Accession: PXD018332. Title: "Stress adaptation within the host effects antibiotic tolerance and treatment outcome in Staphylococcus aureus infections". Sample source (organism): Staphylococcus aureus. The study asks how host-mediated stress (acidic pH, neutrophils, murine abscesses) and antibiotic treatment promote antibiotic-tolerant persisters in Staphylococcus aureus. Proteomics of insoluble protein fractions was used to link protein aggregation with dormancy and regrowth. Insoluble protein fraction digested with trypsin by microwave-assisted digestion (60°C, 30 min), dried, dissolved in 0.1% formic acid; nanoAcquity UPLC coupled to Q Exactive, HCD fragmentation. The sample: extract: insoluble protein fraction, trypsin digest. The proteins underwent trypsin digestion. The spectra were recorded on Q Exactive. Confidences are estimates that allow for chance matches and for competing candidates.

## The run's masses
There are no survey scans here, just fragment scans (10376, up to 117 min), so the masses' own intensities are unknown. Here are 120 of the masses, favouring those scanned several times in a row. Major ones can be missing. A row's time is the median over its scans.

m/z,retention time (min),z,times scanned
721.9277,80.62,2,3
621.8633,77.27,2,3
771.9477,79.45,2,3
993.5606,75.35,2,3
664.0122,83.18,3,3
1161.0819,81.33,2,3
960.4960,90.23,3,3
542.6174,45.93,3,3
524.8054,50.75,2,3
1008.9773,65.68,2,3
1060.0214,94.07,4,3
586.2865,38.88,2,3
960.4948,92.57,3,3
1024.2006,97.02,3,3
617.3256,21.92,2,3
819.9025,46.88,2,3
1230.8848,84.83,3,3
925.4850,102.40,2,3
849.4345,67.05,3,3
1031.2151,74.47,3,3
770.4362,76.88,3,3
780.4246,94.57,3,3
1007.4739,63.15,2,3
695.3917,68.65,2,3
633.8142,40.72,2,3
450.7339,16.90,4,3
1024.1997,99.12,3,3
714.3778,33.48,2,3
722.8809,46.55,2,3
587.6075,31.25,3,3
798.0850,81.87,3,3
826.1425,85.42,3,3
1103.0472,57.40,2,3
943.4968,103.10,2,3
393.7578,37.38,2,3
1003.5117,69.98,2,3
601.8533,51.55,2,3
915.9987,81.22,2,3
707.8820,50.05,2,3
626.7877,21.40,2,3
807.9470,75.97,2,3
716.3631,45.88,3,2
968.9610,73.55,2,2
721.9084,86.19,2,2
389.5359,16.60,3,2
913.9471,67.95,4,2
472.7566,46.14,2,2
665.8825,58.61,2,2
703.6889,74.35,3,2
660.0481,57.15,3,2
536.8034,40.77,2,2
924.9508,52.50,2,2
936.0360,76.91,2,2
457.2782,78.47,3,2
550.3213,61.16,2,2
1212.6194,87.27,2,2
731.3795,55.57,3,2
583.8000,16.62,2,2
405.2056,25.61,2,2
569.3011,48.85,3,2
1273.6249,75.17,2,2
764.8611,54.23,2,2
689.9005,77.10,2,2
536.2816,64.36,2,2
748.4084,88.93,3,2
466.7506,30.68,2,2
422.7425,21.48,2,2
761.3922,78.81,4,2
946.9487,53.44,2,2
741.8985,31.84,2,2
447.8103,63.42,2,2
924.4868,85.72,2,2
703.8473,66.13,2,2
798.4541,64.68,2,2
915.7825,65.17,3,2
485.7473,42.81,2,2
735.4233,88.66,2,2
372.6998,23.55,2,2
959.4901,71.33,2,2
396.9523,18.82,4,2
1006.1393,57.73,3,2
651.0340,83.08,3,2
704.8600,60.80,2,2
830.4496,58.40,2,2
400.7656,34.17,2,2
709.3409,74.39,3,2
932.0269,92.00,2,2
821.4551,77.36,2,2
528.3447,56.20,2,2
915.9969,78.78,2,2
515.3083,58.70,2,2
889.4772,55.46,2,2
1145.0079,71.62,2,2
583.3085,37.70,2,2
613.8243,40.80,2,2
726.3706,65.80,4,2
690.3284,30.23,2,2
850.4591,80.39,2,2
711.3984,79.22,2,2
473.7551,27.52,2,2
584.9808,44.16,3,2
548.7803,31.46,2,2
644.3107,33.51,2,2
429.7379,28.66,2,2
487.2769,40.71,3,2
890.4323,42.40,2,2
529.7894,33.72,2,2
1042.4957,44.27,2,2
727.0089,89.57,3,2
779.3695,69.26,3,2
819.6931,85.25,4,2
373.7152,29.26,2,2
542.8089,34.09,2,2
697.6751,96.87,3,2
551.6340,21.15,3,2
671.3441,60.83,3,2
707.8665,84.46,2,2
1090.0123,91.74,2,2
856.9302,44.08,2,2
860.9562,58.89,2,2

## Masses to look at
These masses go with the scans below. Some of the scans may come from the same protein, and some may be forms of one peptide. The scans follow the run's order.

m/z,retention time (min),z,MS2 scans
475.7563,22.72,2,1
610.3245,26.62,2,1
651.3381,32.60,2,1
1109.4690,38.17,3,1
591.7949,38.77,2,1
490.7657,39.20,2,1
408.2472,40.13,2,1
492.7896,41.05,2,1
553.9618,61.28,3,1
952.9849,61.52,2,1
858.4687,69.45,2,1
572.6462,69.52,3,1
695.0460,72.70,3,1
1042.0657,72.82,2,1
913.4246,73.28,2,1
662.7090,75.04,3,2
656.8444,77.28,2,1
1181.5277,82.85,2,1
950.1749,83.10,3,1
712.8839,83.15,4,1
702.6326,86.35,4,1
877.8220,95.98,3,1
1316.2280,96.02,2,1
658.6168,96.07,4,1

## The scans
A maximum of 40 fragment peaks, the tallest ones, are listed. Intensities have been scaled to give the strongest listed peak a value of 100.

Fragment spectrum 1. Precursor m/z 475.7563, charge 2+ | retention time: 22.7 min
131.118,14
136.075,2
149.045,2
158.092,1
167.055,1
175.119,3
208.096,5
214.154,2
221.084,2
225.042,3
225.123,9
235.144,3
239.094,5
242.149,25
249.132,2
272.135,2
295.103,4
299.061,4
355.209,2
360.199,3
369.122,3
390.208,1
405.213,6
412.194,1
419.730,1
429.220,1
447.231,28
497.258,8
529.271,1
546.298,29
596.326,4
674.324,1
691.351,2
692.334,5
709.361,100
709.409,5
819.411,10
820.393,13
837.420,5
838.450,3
Labelled peaks: 136.08 is imm(Y); 158.09 is y1-NH3; 175.12 is y1; 214.15 is a2; 225.12 is b2-NH3; 242.15 is b2; 272.14 is y2-NH3; 390.21 is y3; 405.21 is b3; 429.22 is y4-H2O; 447.23 is y4; 529.27 is y5-NH3; 546.30 is y5; 691.35 is y6-H2O; 692.33 is y6-NH3; 709.36 is y6; 819.41 is y7-H2O; 820.39 is y7-NH3; 837.42 is y7
Candidate peptides: {"LQYVGTNR": 0.99}
Likely co-fragmented peptide: LELVHNAR (2+, m/z 476.27): 360.20 is y3; 497.26 is y4; 596.33 is y5; 709.41 is y6; 838.45 is y7

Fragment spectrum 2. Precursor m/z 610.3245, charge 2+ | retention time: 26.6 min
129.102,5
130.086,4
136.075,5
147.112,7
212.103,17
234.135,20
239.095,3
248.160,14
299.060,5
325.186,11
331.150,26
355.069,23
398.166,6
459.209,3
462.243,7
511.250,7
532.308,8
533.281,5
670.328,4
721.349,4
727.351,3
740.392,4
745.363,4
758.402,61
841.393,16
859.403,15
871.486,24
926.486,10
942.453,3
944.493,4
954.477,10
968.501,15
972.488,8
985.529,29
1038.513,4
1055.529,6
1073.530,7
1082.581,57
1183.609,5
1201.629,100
Labelled peaks: 129.10 is y1-H2O; 130.09 is y1-NH3; 147.11 is y1; 212.10 is PN internal; 248.16 is y2; 325.19 is PNL internal; 331.15 is b3-H2O; 398.17 is PEGN internal; 462.24 is b4; 511.25 is PEGNL internal; 532.31 is y5; 533.28 is y10-NH3²⁺; 670.33 is b6-H2O; 727.35 is b7-H2O; 740.39 is y7-H2O; 745.36 is b7; 758.40 is y7; 841.39 is b8-H2O; 859.40 is b8; 871.49 is y8; 944.49 is a9; 954.48 is b9-H2O; 968.50 is y9-NH3; 972.49 is b9; 985.53 is y9; 1055.53 is b10-H2O; 1073.53 is b10; 1082.58 is y10
Candidate peptides: {"HPNLPEGNLTK": 0.99}

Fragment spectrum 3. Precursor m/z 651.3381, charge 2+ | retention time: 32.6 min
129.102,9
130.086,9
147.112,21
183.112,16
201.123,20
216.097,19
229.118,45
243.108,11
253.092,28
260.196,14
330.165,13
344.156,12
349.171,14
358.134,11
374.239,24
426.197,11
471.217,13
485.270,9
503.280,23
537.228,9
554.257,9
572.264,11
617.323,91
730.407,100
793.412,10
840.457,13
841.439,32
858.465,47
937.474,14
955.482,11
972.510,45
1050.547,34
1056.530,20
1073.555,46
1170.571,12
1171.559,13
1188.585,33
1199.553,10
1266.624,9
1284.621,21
Labelled peaks: 129.10 is y1-H2O; 130.09 is y1-NH3; 147.11 is y1; 201.12 is a2; 216.10 is TN internal; 229.12 is b2; 243.11 is NQ internal; 260.20 is y2; 330.17 is b3; 344.16 is TNQ internal; 358.13 is NEN internal; 374.24 is y3; 426.20 is b4-H2O; 471.22 is LNEN internal; 485.27 is y4-H2O; 503.28 is y4; 554.26 is b5-H2O; 572.26 is b5; 617.32 is y5; 730.41 is y6; 840.46 is y7-H2O; 841.44 is y7-NH3; 858.47 is y7; 955.48 is y8-NH3; 972.51 is y8; 1056.53 is y9-NH3; 1073.56 is y9; 1170.57 is y10-H2O; 1171.56 is y10-NH3; 1188.59 is y10
Candidate peptides: {"LDTNQLNENIK": 0.99}

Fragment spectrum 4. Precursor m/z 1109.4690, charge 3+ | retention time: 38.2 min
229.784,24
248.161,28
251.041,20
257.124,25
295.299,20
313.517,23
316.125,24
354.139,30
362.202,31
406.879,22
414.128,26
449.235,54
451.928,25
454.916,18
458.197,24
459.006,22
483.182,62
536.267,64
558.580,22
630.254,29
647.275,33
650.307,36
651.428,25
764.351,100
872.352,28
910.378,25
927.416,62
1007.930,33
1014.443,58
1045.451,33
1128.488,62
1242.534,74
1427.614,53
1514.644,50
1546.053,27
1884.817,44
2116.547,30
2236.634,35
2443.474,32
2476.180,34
Labelled peaks: 248.16 is y2; 257.12 is b2; 316.13 is NNS internal; 354.14 is b3-NH3; 362.20 is y3; 449.24 is y4; 483.18 is b4-NH3; 536.27 is y5; 630.25 is b5-NH3; 647.28 is b5; 650.31 is y6; 764.35 is y7; 872.35 is b7-H2O; 927.42 is y8; 1007.93 is y19-NH3²⁺; 1014.44 is y9; 1128.49 is y10; 1242.53 is y11; 1427.61 is y13; 1514.64 is y14; 1884.82 is y18
Candidate peptides: {"QQNEFQDYGQGFGGQQSGQNNSYNNSSNTK": 0.99}

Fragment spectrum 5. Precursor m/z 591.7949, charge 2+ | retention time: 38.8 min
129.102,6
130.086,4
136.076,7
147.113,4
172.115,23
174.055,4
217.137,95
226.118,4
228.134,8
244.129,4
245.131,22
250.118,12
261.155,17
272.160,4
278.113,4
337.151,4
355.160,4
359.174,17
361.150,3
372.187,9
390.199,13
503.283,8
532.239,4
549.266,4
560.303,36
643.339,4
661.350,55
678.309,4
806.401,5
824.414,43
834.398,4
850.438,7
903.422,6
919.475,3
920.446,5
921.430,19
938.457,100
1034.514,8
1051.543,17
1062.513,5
Labelled peaks: 129.10 is y1-H2O; 130.09 is y1-NH3; 136.08 is imm(Y); 147.11 is y1; 217.14 is a2; 228.13 is LN internal; 244.13 is y2-NH3; 245.13 is b2; 250.12 is NY-CO internal; 261.16 is y2; 272.16 is TGL internal; 278.11 is NY internal; 359.17 is b3; 372.19 is y3-H2O; 390.20 is y3; 503.28 is y4; 560.30 is y5; 643.34 is y6-H2O; 661.35 is y6; 806.40 is y7-H2O; 824.41 is y7; 920.45 is y8-H2O; 921.43 is y8-NH3; 938.46 is y8; 1034.51 is y9-NH3; 1051.54 is y9
Candidate peptides: {"MLNYTGLENK": 0.99}

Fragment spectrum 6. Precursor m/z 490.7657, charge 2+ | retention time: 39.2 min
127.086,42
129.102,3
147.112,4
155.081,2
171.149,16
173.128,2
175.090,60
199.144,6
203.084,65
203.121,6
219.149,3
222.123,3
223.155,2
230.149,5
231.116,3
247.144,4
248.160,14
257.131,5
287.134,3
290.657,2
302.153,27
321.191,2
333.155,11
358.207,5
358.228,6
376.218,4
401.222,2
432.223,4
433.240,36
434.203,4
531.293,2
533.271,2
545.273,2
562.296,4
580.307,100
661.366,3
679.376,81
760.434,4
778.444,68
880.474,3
Labelled peaks: 129.10 is y1-H2O; 147.11 is y1; 171.15 is VV-CO internal; 175.09 is a2; 199.14 is VV internal; 203.08 is b2; 203.12 is MV-CO internal; 219.15 is VF-CO internal; 230.15 is y2-H2O; 231.12 is MV internal; 247.14 is VF internal; 248.16 is y2; 287.13 is GQT internal; 290.66 is y5²⁺; 302.15 is b3; 333.16 is FGQ internal; 358.21 is y3-H2O; 376.22 is y3; 401.22 is b4; 432.22 is VFGQ internal; 433.24 is y4; 434.20 is FGQT internal; 562.30 is y5-H2O; 580.31 is y5; 661.37 is y6-H2O; 679.38 is y6; 760.43 is y7-H2O; 778.44 is y7
Candidate peptides: {"AMVVFGQTK": 0.99}

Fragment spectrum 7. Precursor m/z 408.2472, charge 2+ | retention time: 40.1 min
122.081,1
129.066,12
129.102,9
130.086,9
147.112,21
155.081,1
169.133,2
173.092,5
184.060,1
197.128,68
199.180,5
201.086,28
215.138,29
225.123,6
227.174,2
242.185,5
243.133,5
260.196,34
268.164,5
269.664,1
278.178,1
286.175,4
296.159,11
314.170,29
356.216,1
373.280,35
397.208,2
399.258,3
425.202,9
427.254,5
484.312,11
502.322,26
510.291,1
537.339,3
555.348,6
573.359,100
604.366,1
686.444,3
Labelled peaks: 129.10 is y1-H2O; 130.09 is y1-NH3; 147.11 is y1; 173.09 is AE-CO internal; 199.18 is IL-CO internal; 201.09 is AE internal; 215.14 is a2; 225.12 is b2-H2O; 227.17 is IL internal; 242.19 is y2-H2O; 243.13 is b2; 260.20 is y2; 278.18 is y5-H2O²⁺; 286.18 is a3; 296.16 is b3-H2O; 314.17 is b3; 356.22 is EIL internal; 373.28 is y3; 425.20 is b4-H2O; 427.25 is IAEI internal; 484.31 is y4-H2O; 502.32 is y4; 555.35 is y5-H2O; 573.36 is y5; 686.44 is y6
Candidate peptides: {"EIAEILK": 0.98}

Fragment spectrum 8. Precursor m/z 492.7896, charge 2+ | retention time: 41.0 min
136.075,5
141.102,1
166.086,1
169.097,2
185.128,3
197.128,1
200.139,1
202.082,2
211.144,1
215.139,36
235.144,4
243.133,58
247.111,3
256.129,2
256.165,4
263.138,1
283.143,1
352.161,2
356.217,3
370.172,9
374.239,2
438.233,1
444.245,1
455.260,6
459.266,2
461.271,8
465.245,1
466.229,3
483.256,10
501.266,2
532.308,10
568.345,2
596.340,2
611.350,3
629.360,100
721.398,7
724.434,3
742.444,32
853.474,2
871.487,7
Labelled peaks: 141.10 is PA-CO internal; 169.10 is PA internal; 202.08 is SN internal; 211.14 is LP internal; 215.14 is a2; 243.13 is b2; 256.13 is PAS internal; 356.22 is b3; 370.17 is PASN internal; 374.24 is y3; 444.25 is y4-NH3; 461.27 is y4; 483.26 is PASNI internal; 532.31 is y5; 629.36 is y6; 724.43 is y7-H2O; 742.44 is y7; 853.47 is y8-H2O; 871.49 is y8
Candidate peptides: {"LELPASNIK": 0.99}

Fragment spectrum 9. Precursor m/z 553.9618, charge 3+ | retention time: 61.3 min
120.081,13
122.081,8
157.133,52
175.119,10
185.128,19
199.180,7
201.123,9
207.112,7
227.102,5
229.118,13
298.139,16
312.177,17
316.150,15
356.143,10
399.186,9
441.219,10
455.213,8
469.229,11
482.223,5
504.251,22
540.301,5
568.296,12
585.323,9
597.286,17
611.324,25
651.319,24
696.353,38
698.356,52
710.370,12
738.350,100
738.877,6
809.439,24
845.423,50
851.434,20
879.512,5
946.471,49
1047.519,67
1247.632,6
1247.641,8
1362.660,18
Labelled peaks: 120.08 is imm(F); 157.13 is a2; 175.12 is y1; 185.13 is b2; 201.12 is SL internal; 229.12 is ID internal; 298.14 is IDS-H2O internal; 312.18 is y2; 316.15 is IDS internal; 441.22 is y3; 611.32 is y5; 698.36 is y6; 845.42 is y7; 946.47 is y8; 1047.52 is y9; 1247.64 is y11; 1362.66 is y12
Candidate peptides: {"AIIDSLTTFSGIEHR": 0.99}

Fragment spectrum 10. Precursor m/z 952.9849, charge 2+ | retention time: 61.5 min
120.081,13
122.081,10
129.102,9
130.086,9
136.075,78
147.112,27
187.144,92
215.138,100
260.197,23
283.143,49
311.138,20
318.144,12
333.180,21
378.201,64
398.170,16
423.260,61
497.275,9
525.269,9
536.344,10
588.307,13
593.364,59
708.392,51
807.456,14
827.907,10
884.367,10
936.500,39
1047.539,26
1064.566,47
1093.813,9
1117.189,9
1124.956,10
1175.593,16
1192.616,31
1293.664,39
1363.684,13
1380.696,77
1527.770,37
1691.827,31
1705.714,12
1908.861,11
Labelled peaks: 120.08 is imm(F); 129.10 is y1-H2O; 130.09 is y1-NH3; 136.08 is imm(Y); 147.11 is y1; 187.14 is a2; 215.14 is b2; 260.20 is y2; 283.14 is YF-CO internal; 311.14 is YF internal; 378.20 is b3; 398.17 is YFS internal; 423.26 is y3; 497.28 is a4; 525.27 is b4; 536.34 is y4; 593.36 is y5; 708.39 is y6; 807.46 is y7; 936.50 is y8; 1047.54 is y9-NH3; 1064.57 is y9; 1175.59 is y10-NH3; 1192.62 is y10; 1293.66 is y11; 1380.70 is y12; 1527.77 is y13
Candidate peptides: {"TLYFSTQQEVDGIYIK": 0.99}

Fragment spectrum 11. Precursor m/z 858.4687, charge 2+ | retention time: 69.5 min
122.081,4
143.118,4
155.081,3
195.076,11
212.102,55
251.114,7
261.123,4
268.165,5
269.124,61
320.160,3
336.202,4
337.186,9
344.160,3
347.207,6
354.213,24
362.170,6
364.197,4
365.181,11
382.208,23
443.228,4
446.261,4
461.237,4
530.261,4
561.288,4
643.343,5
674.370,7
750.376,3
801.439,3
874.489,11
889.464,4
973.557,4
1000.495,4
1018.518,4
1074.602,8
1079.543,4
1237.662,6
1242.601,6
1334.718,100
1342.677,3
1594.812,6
Labelled peaks: 155.08 is PG internal; 195.08 is b2-NH3; 212.10 is b2; 251.11 is b3-H2O; 261.12 is PY internal; 268.17 is PGI internal; 269.12 is b3; 344.16 is PYT-H2O internal; 354.21 is a4; 362.17 is PYT internal; 364.20 is b4-H2O; 365.18 is b4-NH3; 382.21 is b4; 446.26 is y4; 461.24 is PYTV internal; 561.29 is y5; 674.37 is y6; 801.44 is y15²⁺; 874.49 is y8; 973.56 is y9; 1074.60 is y10; 1237.66 is y11; 1334.72 is y12
Candidate peptides: {"NPGIPYTVSIIDEAVK": 0.90}

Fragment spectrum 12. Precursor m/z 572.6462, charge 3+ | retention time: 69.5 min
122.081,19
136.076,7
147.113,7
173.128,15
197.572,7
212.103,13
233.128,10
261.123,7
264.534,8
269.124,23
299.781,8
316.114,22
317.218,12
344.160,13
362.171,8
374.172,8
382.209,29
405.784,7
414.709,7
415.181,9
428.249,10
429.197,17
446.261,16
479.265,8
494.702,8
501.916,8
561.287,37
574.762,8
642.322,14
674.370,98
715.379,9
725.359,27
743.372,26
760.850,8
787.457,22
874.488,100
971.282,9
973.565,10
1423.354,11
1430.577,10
Same neutral mass as scan 11, in a different charge state and at about the same time. The peaks in common include scan 11's b2, b3, b4, y4, y5, y6, y8 and y9.
Labelled peaks: 136.08 is imm(Y); 147.11 is y1; 212.10 is b2; 233.13 is PY-CO internal; 261.12 is PY internal; 269.12 is b3; 316.11 is DEA internal; 317.22 is y3; 344.16 is PYT-H2O internal; 362.17 is PYT internal; 382.21 is b4; 415.18 is DEAV internal; 428.25 is y4-H2O; 429.20 is IDEA internal; 446.26 is y4; 479.27 is b5; 561.29 is y5; 642.32 is b6; 674.37 is y6; 715.38 is a7; 725.36 is b7-H2O; 743.37 is b7; 787.46 is y7; 874.49 is y8; 973.57 is y9
Candidate peptides: {"NPGIPYTVSIIDEAVK": 0.98}

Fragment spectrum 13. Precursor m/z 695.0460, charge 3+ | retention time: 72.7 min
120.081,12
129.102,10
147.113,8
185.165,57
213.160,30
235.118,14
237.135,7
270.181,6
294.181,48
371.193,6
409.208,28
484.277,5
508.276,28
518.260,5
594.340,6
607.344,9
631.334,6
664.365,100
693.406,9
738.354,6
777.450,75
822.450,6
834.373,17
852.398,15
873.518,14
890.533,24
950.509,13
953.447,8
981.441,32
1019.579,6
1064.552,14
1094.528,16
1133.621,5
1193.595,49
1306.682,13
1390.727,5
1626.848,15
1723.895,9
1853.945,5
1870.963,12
Labelled peaks: 120.08 is imm(F); 129.10 is y1-H2O; 147.11 is y1; 185.17 is a2; 213.16 is b2; 235.12 is PH internal; 237.14 is HV internal; 270.18 is LGV internal; 294.18 is y2; 371.19 is GVVD internal; 409.21 is y3; 508.28 is y4; 594.34 is b5; 607.34 is y5; 664.37 is y6; 693.41 is b6; 777.45 is y7; 822.45 is b7; 890.53 is y8; 950.51 is b8; 1019.58 is y9; 1064.55 is b9; 1133.62 is y10; 1193.60 is b10; 1306.68 is b11; 1390.73 is y12; 1626.85 is y14; 1723.90 is y15; 1853.95 is y16-NH3; 1870.96 is y16
Candidate peptides: {"VIFPHVEQNELLGVVDFK": 0.99}

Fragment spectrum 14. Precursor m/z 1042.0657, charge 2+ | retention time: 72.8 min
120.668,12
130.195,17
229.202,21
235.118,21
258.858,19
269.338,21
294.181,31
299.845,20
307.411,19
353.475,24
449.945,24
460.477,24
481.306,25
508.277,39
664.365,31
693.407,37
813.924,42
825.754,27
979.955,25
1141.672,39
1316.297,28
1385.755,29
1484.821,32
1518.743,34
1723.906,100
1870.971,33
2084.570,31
The same neutral mass as scan 13, at another charge and at about the same time. Shared peaks include scan 13's b6, y2, y4, y6, y15 and y16.
Labelled peaks: 294.18 is y2; 508.28 is y4; 664.37 is y6; 693.41 is b6; 813.92 is y14²⁺; 1723.91 is y15; 1870.97 is y16
Candidate peptides: {"VIFPHVEQNELLGVVDFK": 0.90}

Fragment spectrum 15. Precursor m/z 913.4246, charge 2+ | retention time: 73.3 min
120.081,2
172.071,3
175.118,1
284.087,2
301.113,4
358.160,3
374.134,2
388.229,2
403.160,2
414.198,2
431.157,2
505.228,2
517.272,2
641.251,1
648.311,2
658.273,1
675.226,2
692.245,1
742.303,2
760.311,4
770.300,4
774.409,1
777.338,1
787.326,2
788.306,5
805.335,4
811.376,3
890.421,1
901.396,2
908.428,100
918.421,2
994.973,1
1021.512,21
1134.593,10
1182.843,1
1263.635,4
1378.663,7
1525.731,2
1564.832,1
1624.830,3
Labelled peaks: 120.08 is imm(F); 172.07 is b2; 175.12 is y1; 284.09 is b3-NH3; 301.11 is b3; 358.16 is DEL internal; 388.23 is y3; 431.16 is b4-NH3; 505.23 is FDEL internal; 517.27 is y4; 648.31 is y5; 675.23 is b6-NH3; 692.25 is b6; 777.34 is a7; 787.33 is b7-H2O; 788.31 is b7-NH3; 805.34 is b7; 811.38 is y6; 890.42 is y7-H2O; 901.40 is b8-NH3; 908.43 is y7; 918.42 is b8; 1021.51 is y8; 1134.59 is y9; 1263.64 is y10; 1378.66 is y11; 1525.73 is y12
Candidate peptides: {"GNEFDELIPYMENVR": 0.99}

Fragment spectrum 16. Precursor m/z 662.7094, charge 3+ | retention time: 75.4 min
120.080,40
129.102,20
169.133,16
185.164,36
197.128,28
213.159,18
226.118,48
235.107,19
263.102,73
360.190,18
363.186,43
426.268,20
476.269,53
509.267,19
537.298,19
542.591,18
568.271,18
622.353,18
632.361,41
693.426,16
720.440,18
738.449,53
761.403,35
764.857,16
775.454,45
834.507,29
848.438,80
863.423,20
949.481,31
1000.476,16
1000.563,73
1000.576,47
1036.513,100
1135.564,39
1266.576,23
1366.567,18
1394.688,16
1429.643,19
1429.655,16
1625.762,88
Labelled peaks: 129.10 is y1-H2O; 185.16 is a2; 213.16 is b2; 363.19 is y3; 476.27 is y4; 537.30 is b6-NH3; 632.36 is y6; 720.44 is b8-H2O; 738.45 is b8; 761.40 is y7; 834.51 is b9-NH3; 848.44 is y8; 949.48 is y9; 1036.51 is y10
Candidate peptides: {"VLNGLGIALVSTSEGVITDK": 0.99}

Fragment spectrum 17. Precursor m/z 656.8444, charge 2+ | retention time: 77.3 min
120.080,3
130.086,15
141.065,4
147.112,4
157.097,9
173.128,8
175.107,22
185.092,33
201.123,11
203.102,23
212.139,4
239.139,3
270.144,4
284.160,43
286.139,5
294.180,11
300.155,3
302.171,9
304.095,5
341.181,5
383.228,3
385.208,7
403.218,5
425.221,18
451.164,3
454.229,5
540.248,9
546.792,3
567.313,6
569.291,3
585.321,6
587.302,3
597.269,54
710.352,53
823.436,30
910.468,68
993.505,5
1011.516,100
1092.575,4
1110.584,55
Labelled peaks: 120.08 is imm(F); 130.09 is y1-NH3; 147.11 is y1; 173.13 is TV-CO internal; 175.11 is a2; 185.09 is b2-H2O; 201.12 is TV internal; 203.10 is b2; 284.16 is b3-H2O; 286.14 is IGD internal; 294.18 is y2; 302.17 is b3; 304.10 is GDM internal; 385.21 is b4-H2O; 403.22 is b4; 425.22 is y3; 451.16 is GDMF internal; 540.25 is y4; 546.79 is y10-H2O²⁺; 585.32 is b6-H2O; 597.27 is y5; 710.35 is y6; 823.44 is y7; 910.47 is y8; 993.51 is y9-H2O; 1011.52 is y9; 1092.58 is y10-H2O; 1110.58 is y10
Candidate peptides: {"TTVTSLIGDMFK": 0.99}

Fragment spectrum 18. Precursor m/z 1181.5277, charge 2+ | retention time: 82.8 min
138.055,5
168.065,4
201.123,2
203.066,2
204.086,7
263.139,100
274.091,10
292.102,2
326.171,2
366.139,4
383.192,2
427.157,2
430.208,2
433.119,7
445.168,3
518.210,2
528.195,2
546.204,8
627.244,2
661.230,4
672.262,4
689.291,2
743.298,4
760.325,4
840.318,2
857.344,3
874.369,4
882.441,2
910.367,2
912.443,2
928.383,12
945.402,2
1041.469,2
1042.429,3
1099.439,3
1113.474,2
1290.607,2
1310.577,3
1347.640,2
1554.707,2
Labelled peaks: 201.12 is IS internal; 203.07 is SD internal; 263.14 is y2; 326.17 is PID internal; 383.19 is GPID internal; 427.16 is b4-H2O; 430.21 is NPFA internal; 433.12 is SDDD internal; 445.17 is b4; 672.26 is b6-NH3; 689.29 is b6; 743.30 is b7-NH3; 760.33 is b7; 857.34 is b8-NH3; 874.37 is b8; 928.38 is b9-NH3; 945.40 is b9; 1042.43 is b10-NH3; 1099.44 is b11-NH3; 1554.71 is b15
Candidate peptides: {"QSDNPFANANGPIDISDDDLPF": 0.90}

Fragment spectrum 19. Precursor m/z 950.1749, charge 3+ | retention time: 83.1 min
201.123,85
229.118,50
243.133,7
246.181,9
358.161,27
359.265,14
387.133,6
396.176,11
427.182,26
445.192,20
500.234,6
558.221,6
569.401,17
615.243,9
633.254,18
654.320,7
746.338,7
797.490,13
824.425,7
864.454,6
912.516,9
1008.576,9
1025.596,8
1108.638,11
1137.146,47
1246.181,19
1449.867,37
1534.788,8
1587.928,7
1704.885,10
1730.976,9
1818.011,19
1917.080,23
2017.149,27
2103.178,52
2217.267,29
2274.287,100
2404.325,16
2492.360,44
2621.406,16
Labelled peaks: 201.12 is a2; 229.12 is b2; 243.13 is LE internal; 246.18 is y2; 358.16 is b3; 359.27 is y3; 427.18 is b4-H2O; 445.19 is b4; 558.22 is b5-H2O; 569.40 is y5; 615.24 is b6-H2O; 633.25 is b6; 746.34 is b7; 797.49 is y7; 912.52 is y8; 1008.58 is y19²⁺; 1025.60 is y9; 1108.64 is y21²⁺; 1137.15 is y22²⁺; 1246.18 is y24²⁺; 1449.87 is y13; 1730.98 is y16; 1818.01 is y17; 1917.08 is y18; 2103.18 is y20; 2404.33 is y23
Candidate peptides: {"DLESMGISVVSGSHPLTLLDNNPIIVK": 0.99}

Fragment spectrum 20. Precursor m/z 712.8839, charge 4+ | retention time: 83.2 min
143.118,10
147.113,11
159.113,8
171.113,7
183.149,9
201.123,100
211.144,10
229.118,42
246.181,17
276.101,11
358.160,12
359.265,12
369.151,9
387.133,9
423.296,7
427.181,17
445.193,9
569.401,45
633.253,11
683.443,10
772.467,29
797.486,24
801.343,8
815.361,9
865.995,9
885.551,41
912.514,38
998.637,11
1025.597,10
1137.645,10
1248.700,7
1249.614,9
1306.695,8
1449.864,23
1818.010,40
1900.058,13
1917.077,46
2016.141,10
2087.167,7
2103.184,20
The same neutral mass as scan 19, at another charge and at about the same time. The peaks in common include that scan's y5, y7, y8, y9, y13, y17, y18 and y20.
Labelled peaks: 143.12 is GI-CO internal; 147.11 is y1; 171.11 is GI internal; 183.15 is PL-CO internal; 201.12 is a2; 211.14 is PL internal; 229.12 is b2; 246.18 is y2; 276.10 is SMG internal; 358.16 is b3; 359.27 is y3; 369.15 is SGSH internal; 423.30 is PIIV internal; 427.18 is b4-H2O; 445.19 is b4; 569.40 is y5; 633.25 is b6; 683.44 is y6; 797.49 is y7; 815.36 is b8-H2O; 866.00 is y16²⁺; 912.51 is y8; 1025.60 is y9; 1449.86 is y13; 1818.01 is y17; 1900.06 is y18-NH3; 1917.08 is y18; 2016.14 is y19; 2103.18 is y20
Candidate peptides: {"DLESMGISVVSGSHPLTLLDNNPIIVK": 0.99}

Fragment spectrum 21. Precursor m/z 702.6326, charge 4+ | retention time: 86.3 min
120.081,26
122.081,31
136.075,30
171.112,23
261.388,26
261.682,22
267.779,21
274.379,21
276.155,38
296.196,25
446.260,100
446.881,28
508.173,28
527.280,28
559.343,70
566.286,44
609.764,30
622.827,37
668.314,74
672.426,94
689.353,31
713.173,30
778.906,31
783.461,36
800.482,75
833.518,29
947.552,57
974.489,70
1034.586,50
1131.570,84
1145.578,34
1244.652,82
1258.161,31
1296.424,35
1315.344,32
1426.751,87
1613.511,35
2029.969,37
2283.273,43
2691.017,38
Labelled peaks: 120.08 is imm(F); 136.08 is imm(Y); 171.11 is b2; 276.16 is y2; 446.26 is y4; 527.28 is b5; 559.34 is y5; 566.29 is b10²⁺; 622.83 is b11²⁺; 672.43 is y6; 783.46 is y7-NH3; 800.48 is y7; 947.55 is y8; 1034.59 is y9; 1131.57 is b10; 1244.65 is b11; 1258.16 is b23-NH3²⁺; 1426.75 is b13-H2O
Candidate peptides: {"VAQEVKPTDYLVTELSSFQLLGIEK": 0.90}

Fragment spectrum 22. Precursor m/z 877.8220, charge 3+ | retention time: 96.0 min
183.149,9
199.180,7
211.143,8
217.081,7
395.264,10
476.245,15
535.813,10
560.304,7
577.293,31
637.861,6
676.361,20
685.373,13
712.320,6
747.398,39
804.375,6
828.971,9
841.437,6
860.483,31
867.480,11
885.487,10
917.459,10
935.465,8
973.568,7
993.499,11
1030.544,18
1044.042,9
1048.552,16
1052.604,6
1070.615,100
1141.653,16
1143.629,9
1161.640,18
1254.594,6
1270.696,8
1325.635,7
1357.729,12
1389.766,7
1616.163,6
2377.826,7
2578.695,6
Labelled peaks: 183.15 is PI-CO internal; 199.18 is a2; 211.14 is PI internal; 217.08 is SE internal; 395.26 is APII internal; 476.25 is y5; 535.81 is y11²⁺; 577.29 is y6; 676.36 is y7; 685.37 is b6; 747.40 is y8; 860.48 is y9; 867.48 is b8-H2O; 885.49 is b8; 973.57 is y10; 1030.54 is b9-H2O; 1048.55 is b9; 1052.60 is y11-H2O; 1070.62 is y11; 1141.65 is y12; 1143.63 is b10-H2O; 1161.64 is b10; 1270.70 is y13; 1357.73 is y14
Candidate peptides: {"ILTEVELSYLISEAPIIAVTGTNGK": 0.99}

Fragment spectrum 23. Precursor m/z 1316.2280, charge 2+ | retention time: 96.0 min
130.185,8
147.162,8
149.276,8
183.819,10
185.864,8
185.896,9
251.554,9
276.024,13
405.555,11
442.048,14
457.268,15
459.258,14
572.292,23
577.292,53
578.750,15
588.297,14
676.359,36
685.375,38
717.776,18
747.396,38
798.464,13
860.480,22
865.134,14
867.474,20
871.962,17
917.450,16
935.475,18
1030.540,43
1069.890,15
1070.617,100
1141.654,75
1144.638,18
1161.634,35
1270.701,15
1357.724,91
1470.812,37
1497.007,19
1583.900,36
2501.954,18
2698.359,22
Same neutral mass as scan 22, in a different charge state and at about the same time. Recurring here: scan 22's y6, y7, y8, y9, y11, y12, y13 and y14.
Labelled peaks: 457.27 is b4; 577.29 is y6; 676.36 is y7; 685.38 is b6; 747.40 is y8; 798.46 is b7; 860.48 is y9; 867.47 is b8-H2O; 1030.54 is b9-H2O; 1070.62 is y11; 1141.65 is y12; 1161.63 is b10; 1270.70 is y13; 1357.72 is y14; 1470.81 is y15; 1583.90 is y16
Candidate peptides: {"ILTEVELSYLISEAPIIAVTGTNGK": 0.99}

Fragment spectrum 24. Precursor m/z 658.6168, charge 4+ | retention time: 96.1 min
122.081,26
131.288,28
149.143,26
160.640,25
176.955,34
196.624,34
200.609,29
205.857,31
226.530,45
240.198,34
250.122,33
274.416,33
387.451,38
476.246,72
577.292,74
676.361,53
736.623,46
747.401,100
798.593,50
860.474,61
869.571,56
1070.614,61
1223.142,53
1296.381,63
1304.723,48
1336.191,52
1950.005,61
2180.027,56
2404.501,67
Same neutral mass as scan 23, at another charge and at about the same time. Shared peaks include scan 23's y6, y7, y8, y9 and y11.
Labelled peaks: 476.25 is y5; 577.29 is y6; 676.36 is y7; 747.40 is y8; 860.47 is y9; 1070.61 is y11
Candidate peptides: {"ILTEVELSYLISEAPIIAVTGTNGK": 0.90}

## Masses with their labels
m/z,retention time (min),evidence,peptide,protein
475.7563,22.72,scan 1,LQYVGTNR,murD
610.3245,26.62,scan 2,HPNLPEGNLTK,rnc
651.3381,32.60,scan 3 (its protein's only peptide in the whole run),LDTNQLNENIK,Uncharacterized protein (A0A641A9C0) (rests on one peptide)
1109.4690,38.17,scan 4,QQNEFQDYGQGFGGQQSGQNNSYNNSSNTK,Single-stranded DNA-binding protein (A0A0Z0SL74)
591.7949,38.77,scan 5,MLNYTGLENK,murD
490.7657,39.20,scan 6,AMVVFGQTK,murD
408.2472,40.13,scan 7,EIAEILK,rpsH
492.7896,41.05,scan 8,LELPASNIK,rpsH
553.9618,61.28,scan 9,AIIDSLTTFSGIEHR,murD
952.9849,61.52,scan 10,TLYFSTQQEVDGIYIK,murD
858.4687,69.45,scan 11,NPGIPYTVSIIDEAVK,murD
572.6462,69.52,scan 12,NPGIPYTVSIIDEAVK,murD
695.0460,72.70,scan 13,VIFPHVEQNELLGVVDFK,rnc
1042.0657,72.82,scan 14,VIFPHVEQNELLGVVDFK,rnc
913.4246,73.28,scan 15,GNEFDELIPYMENVR,murD
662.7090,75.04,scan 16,VLNGLGIALVSTSEGVITDK,rpsH
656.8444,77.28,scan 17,TTVTSLIGDMFK,murD
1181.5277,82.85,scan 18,QSDNPFANANGPIDISDDDLPF,Single-stranded DNA-binding protein (A0A0Z0SL74)
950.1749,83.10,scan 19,DLESMGISVVSGSHPLTLLDNNPIIVK,murD
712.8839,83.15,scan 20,DLESMGISVVSGSHPLTLLDNNPIIVK,murD
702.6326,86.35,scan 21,VAQEVKPTDYLVTELSSFQLLGIEK,murD
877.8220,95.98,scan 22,ILTEVELSYLISEAPIIAVTGTNGK,murD
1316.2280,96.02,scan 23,ILTEVELSYLISEAPIIAVTGTNGK,murD
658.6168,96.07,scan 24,ILTEVELSYLISEAPIIAVTGTNGK,murD

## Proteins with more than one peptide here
- Scans 1, 5, 6, 9, 10, 11, 12, 15, 17, 19, 20, 21, 22, 23 and 24: 11 peptides of UDP-N-acetylmuramoylalanine--D-glutamate ligase (murD, P0A091). These scans cover residues 1-10, 51-93, 98-134, 153-177, 238-253, 297-319 and 356-379 of its 449 residues.
- Scans 2, 13 and 14: 2 peptides of Ribonuclease 3 (rnc, Q931T1). These scans cover residues 78-88 and 157-174 of its 243 residues.
- Scans 4 and 18: 2 peptides of Single-stranded DNA-binding protein (ssb_2, A0A0Z0SL74). These scans cover residues 116-167 of its 167 residues.
- Scans 7, 8 and 16: 3 peptides of Small ribosomal subunit protein uS8 (rpsH, P66629). These scans cover residues 25-33, 35-41 and 97-116 of its 132 residues.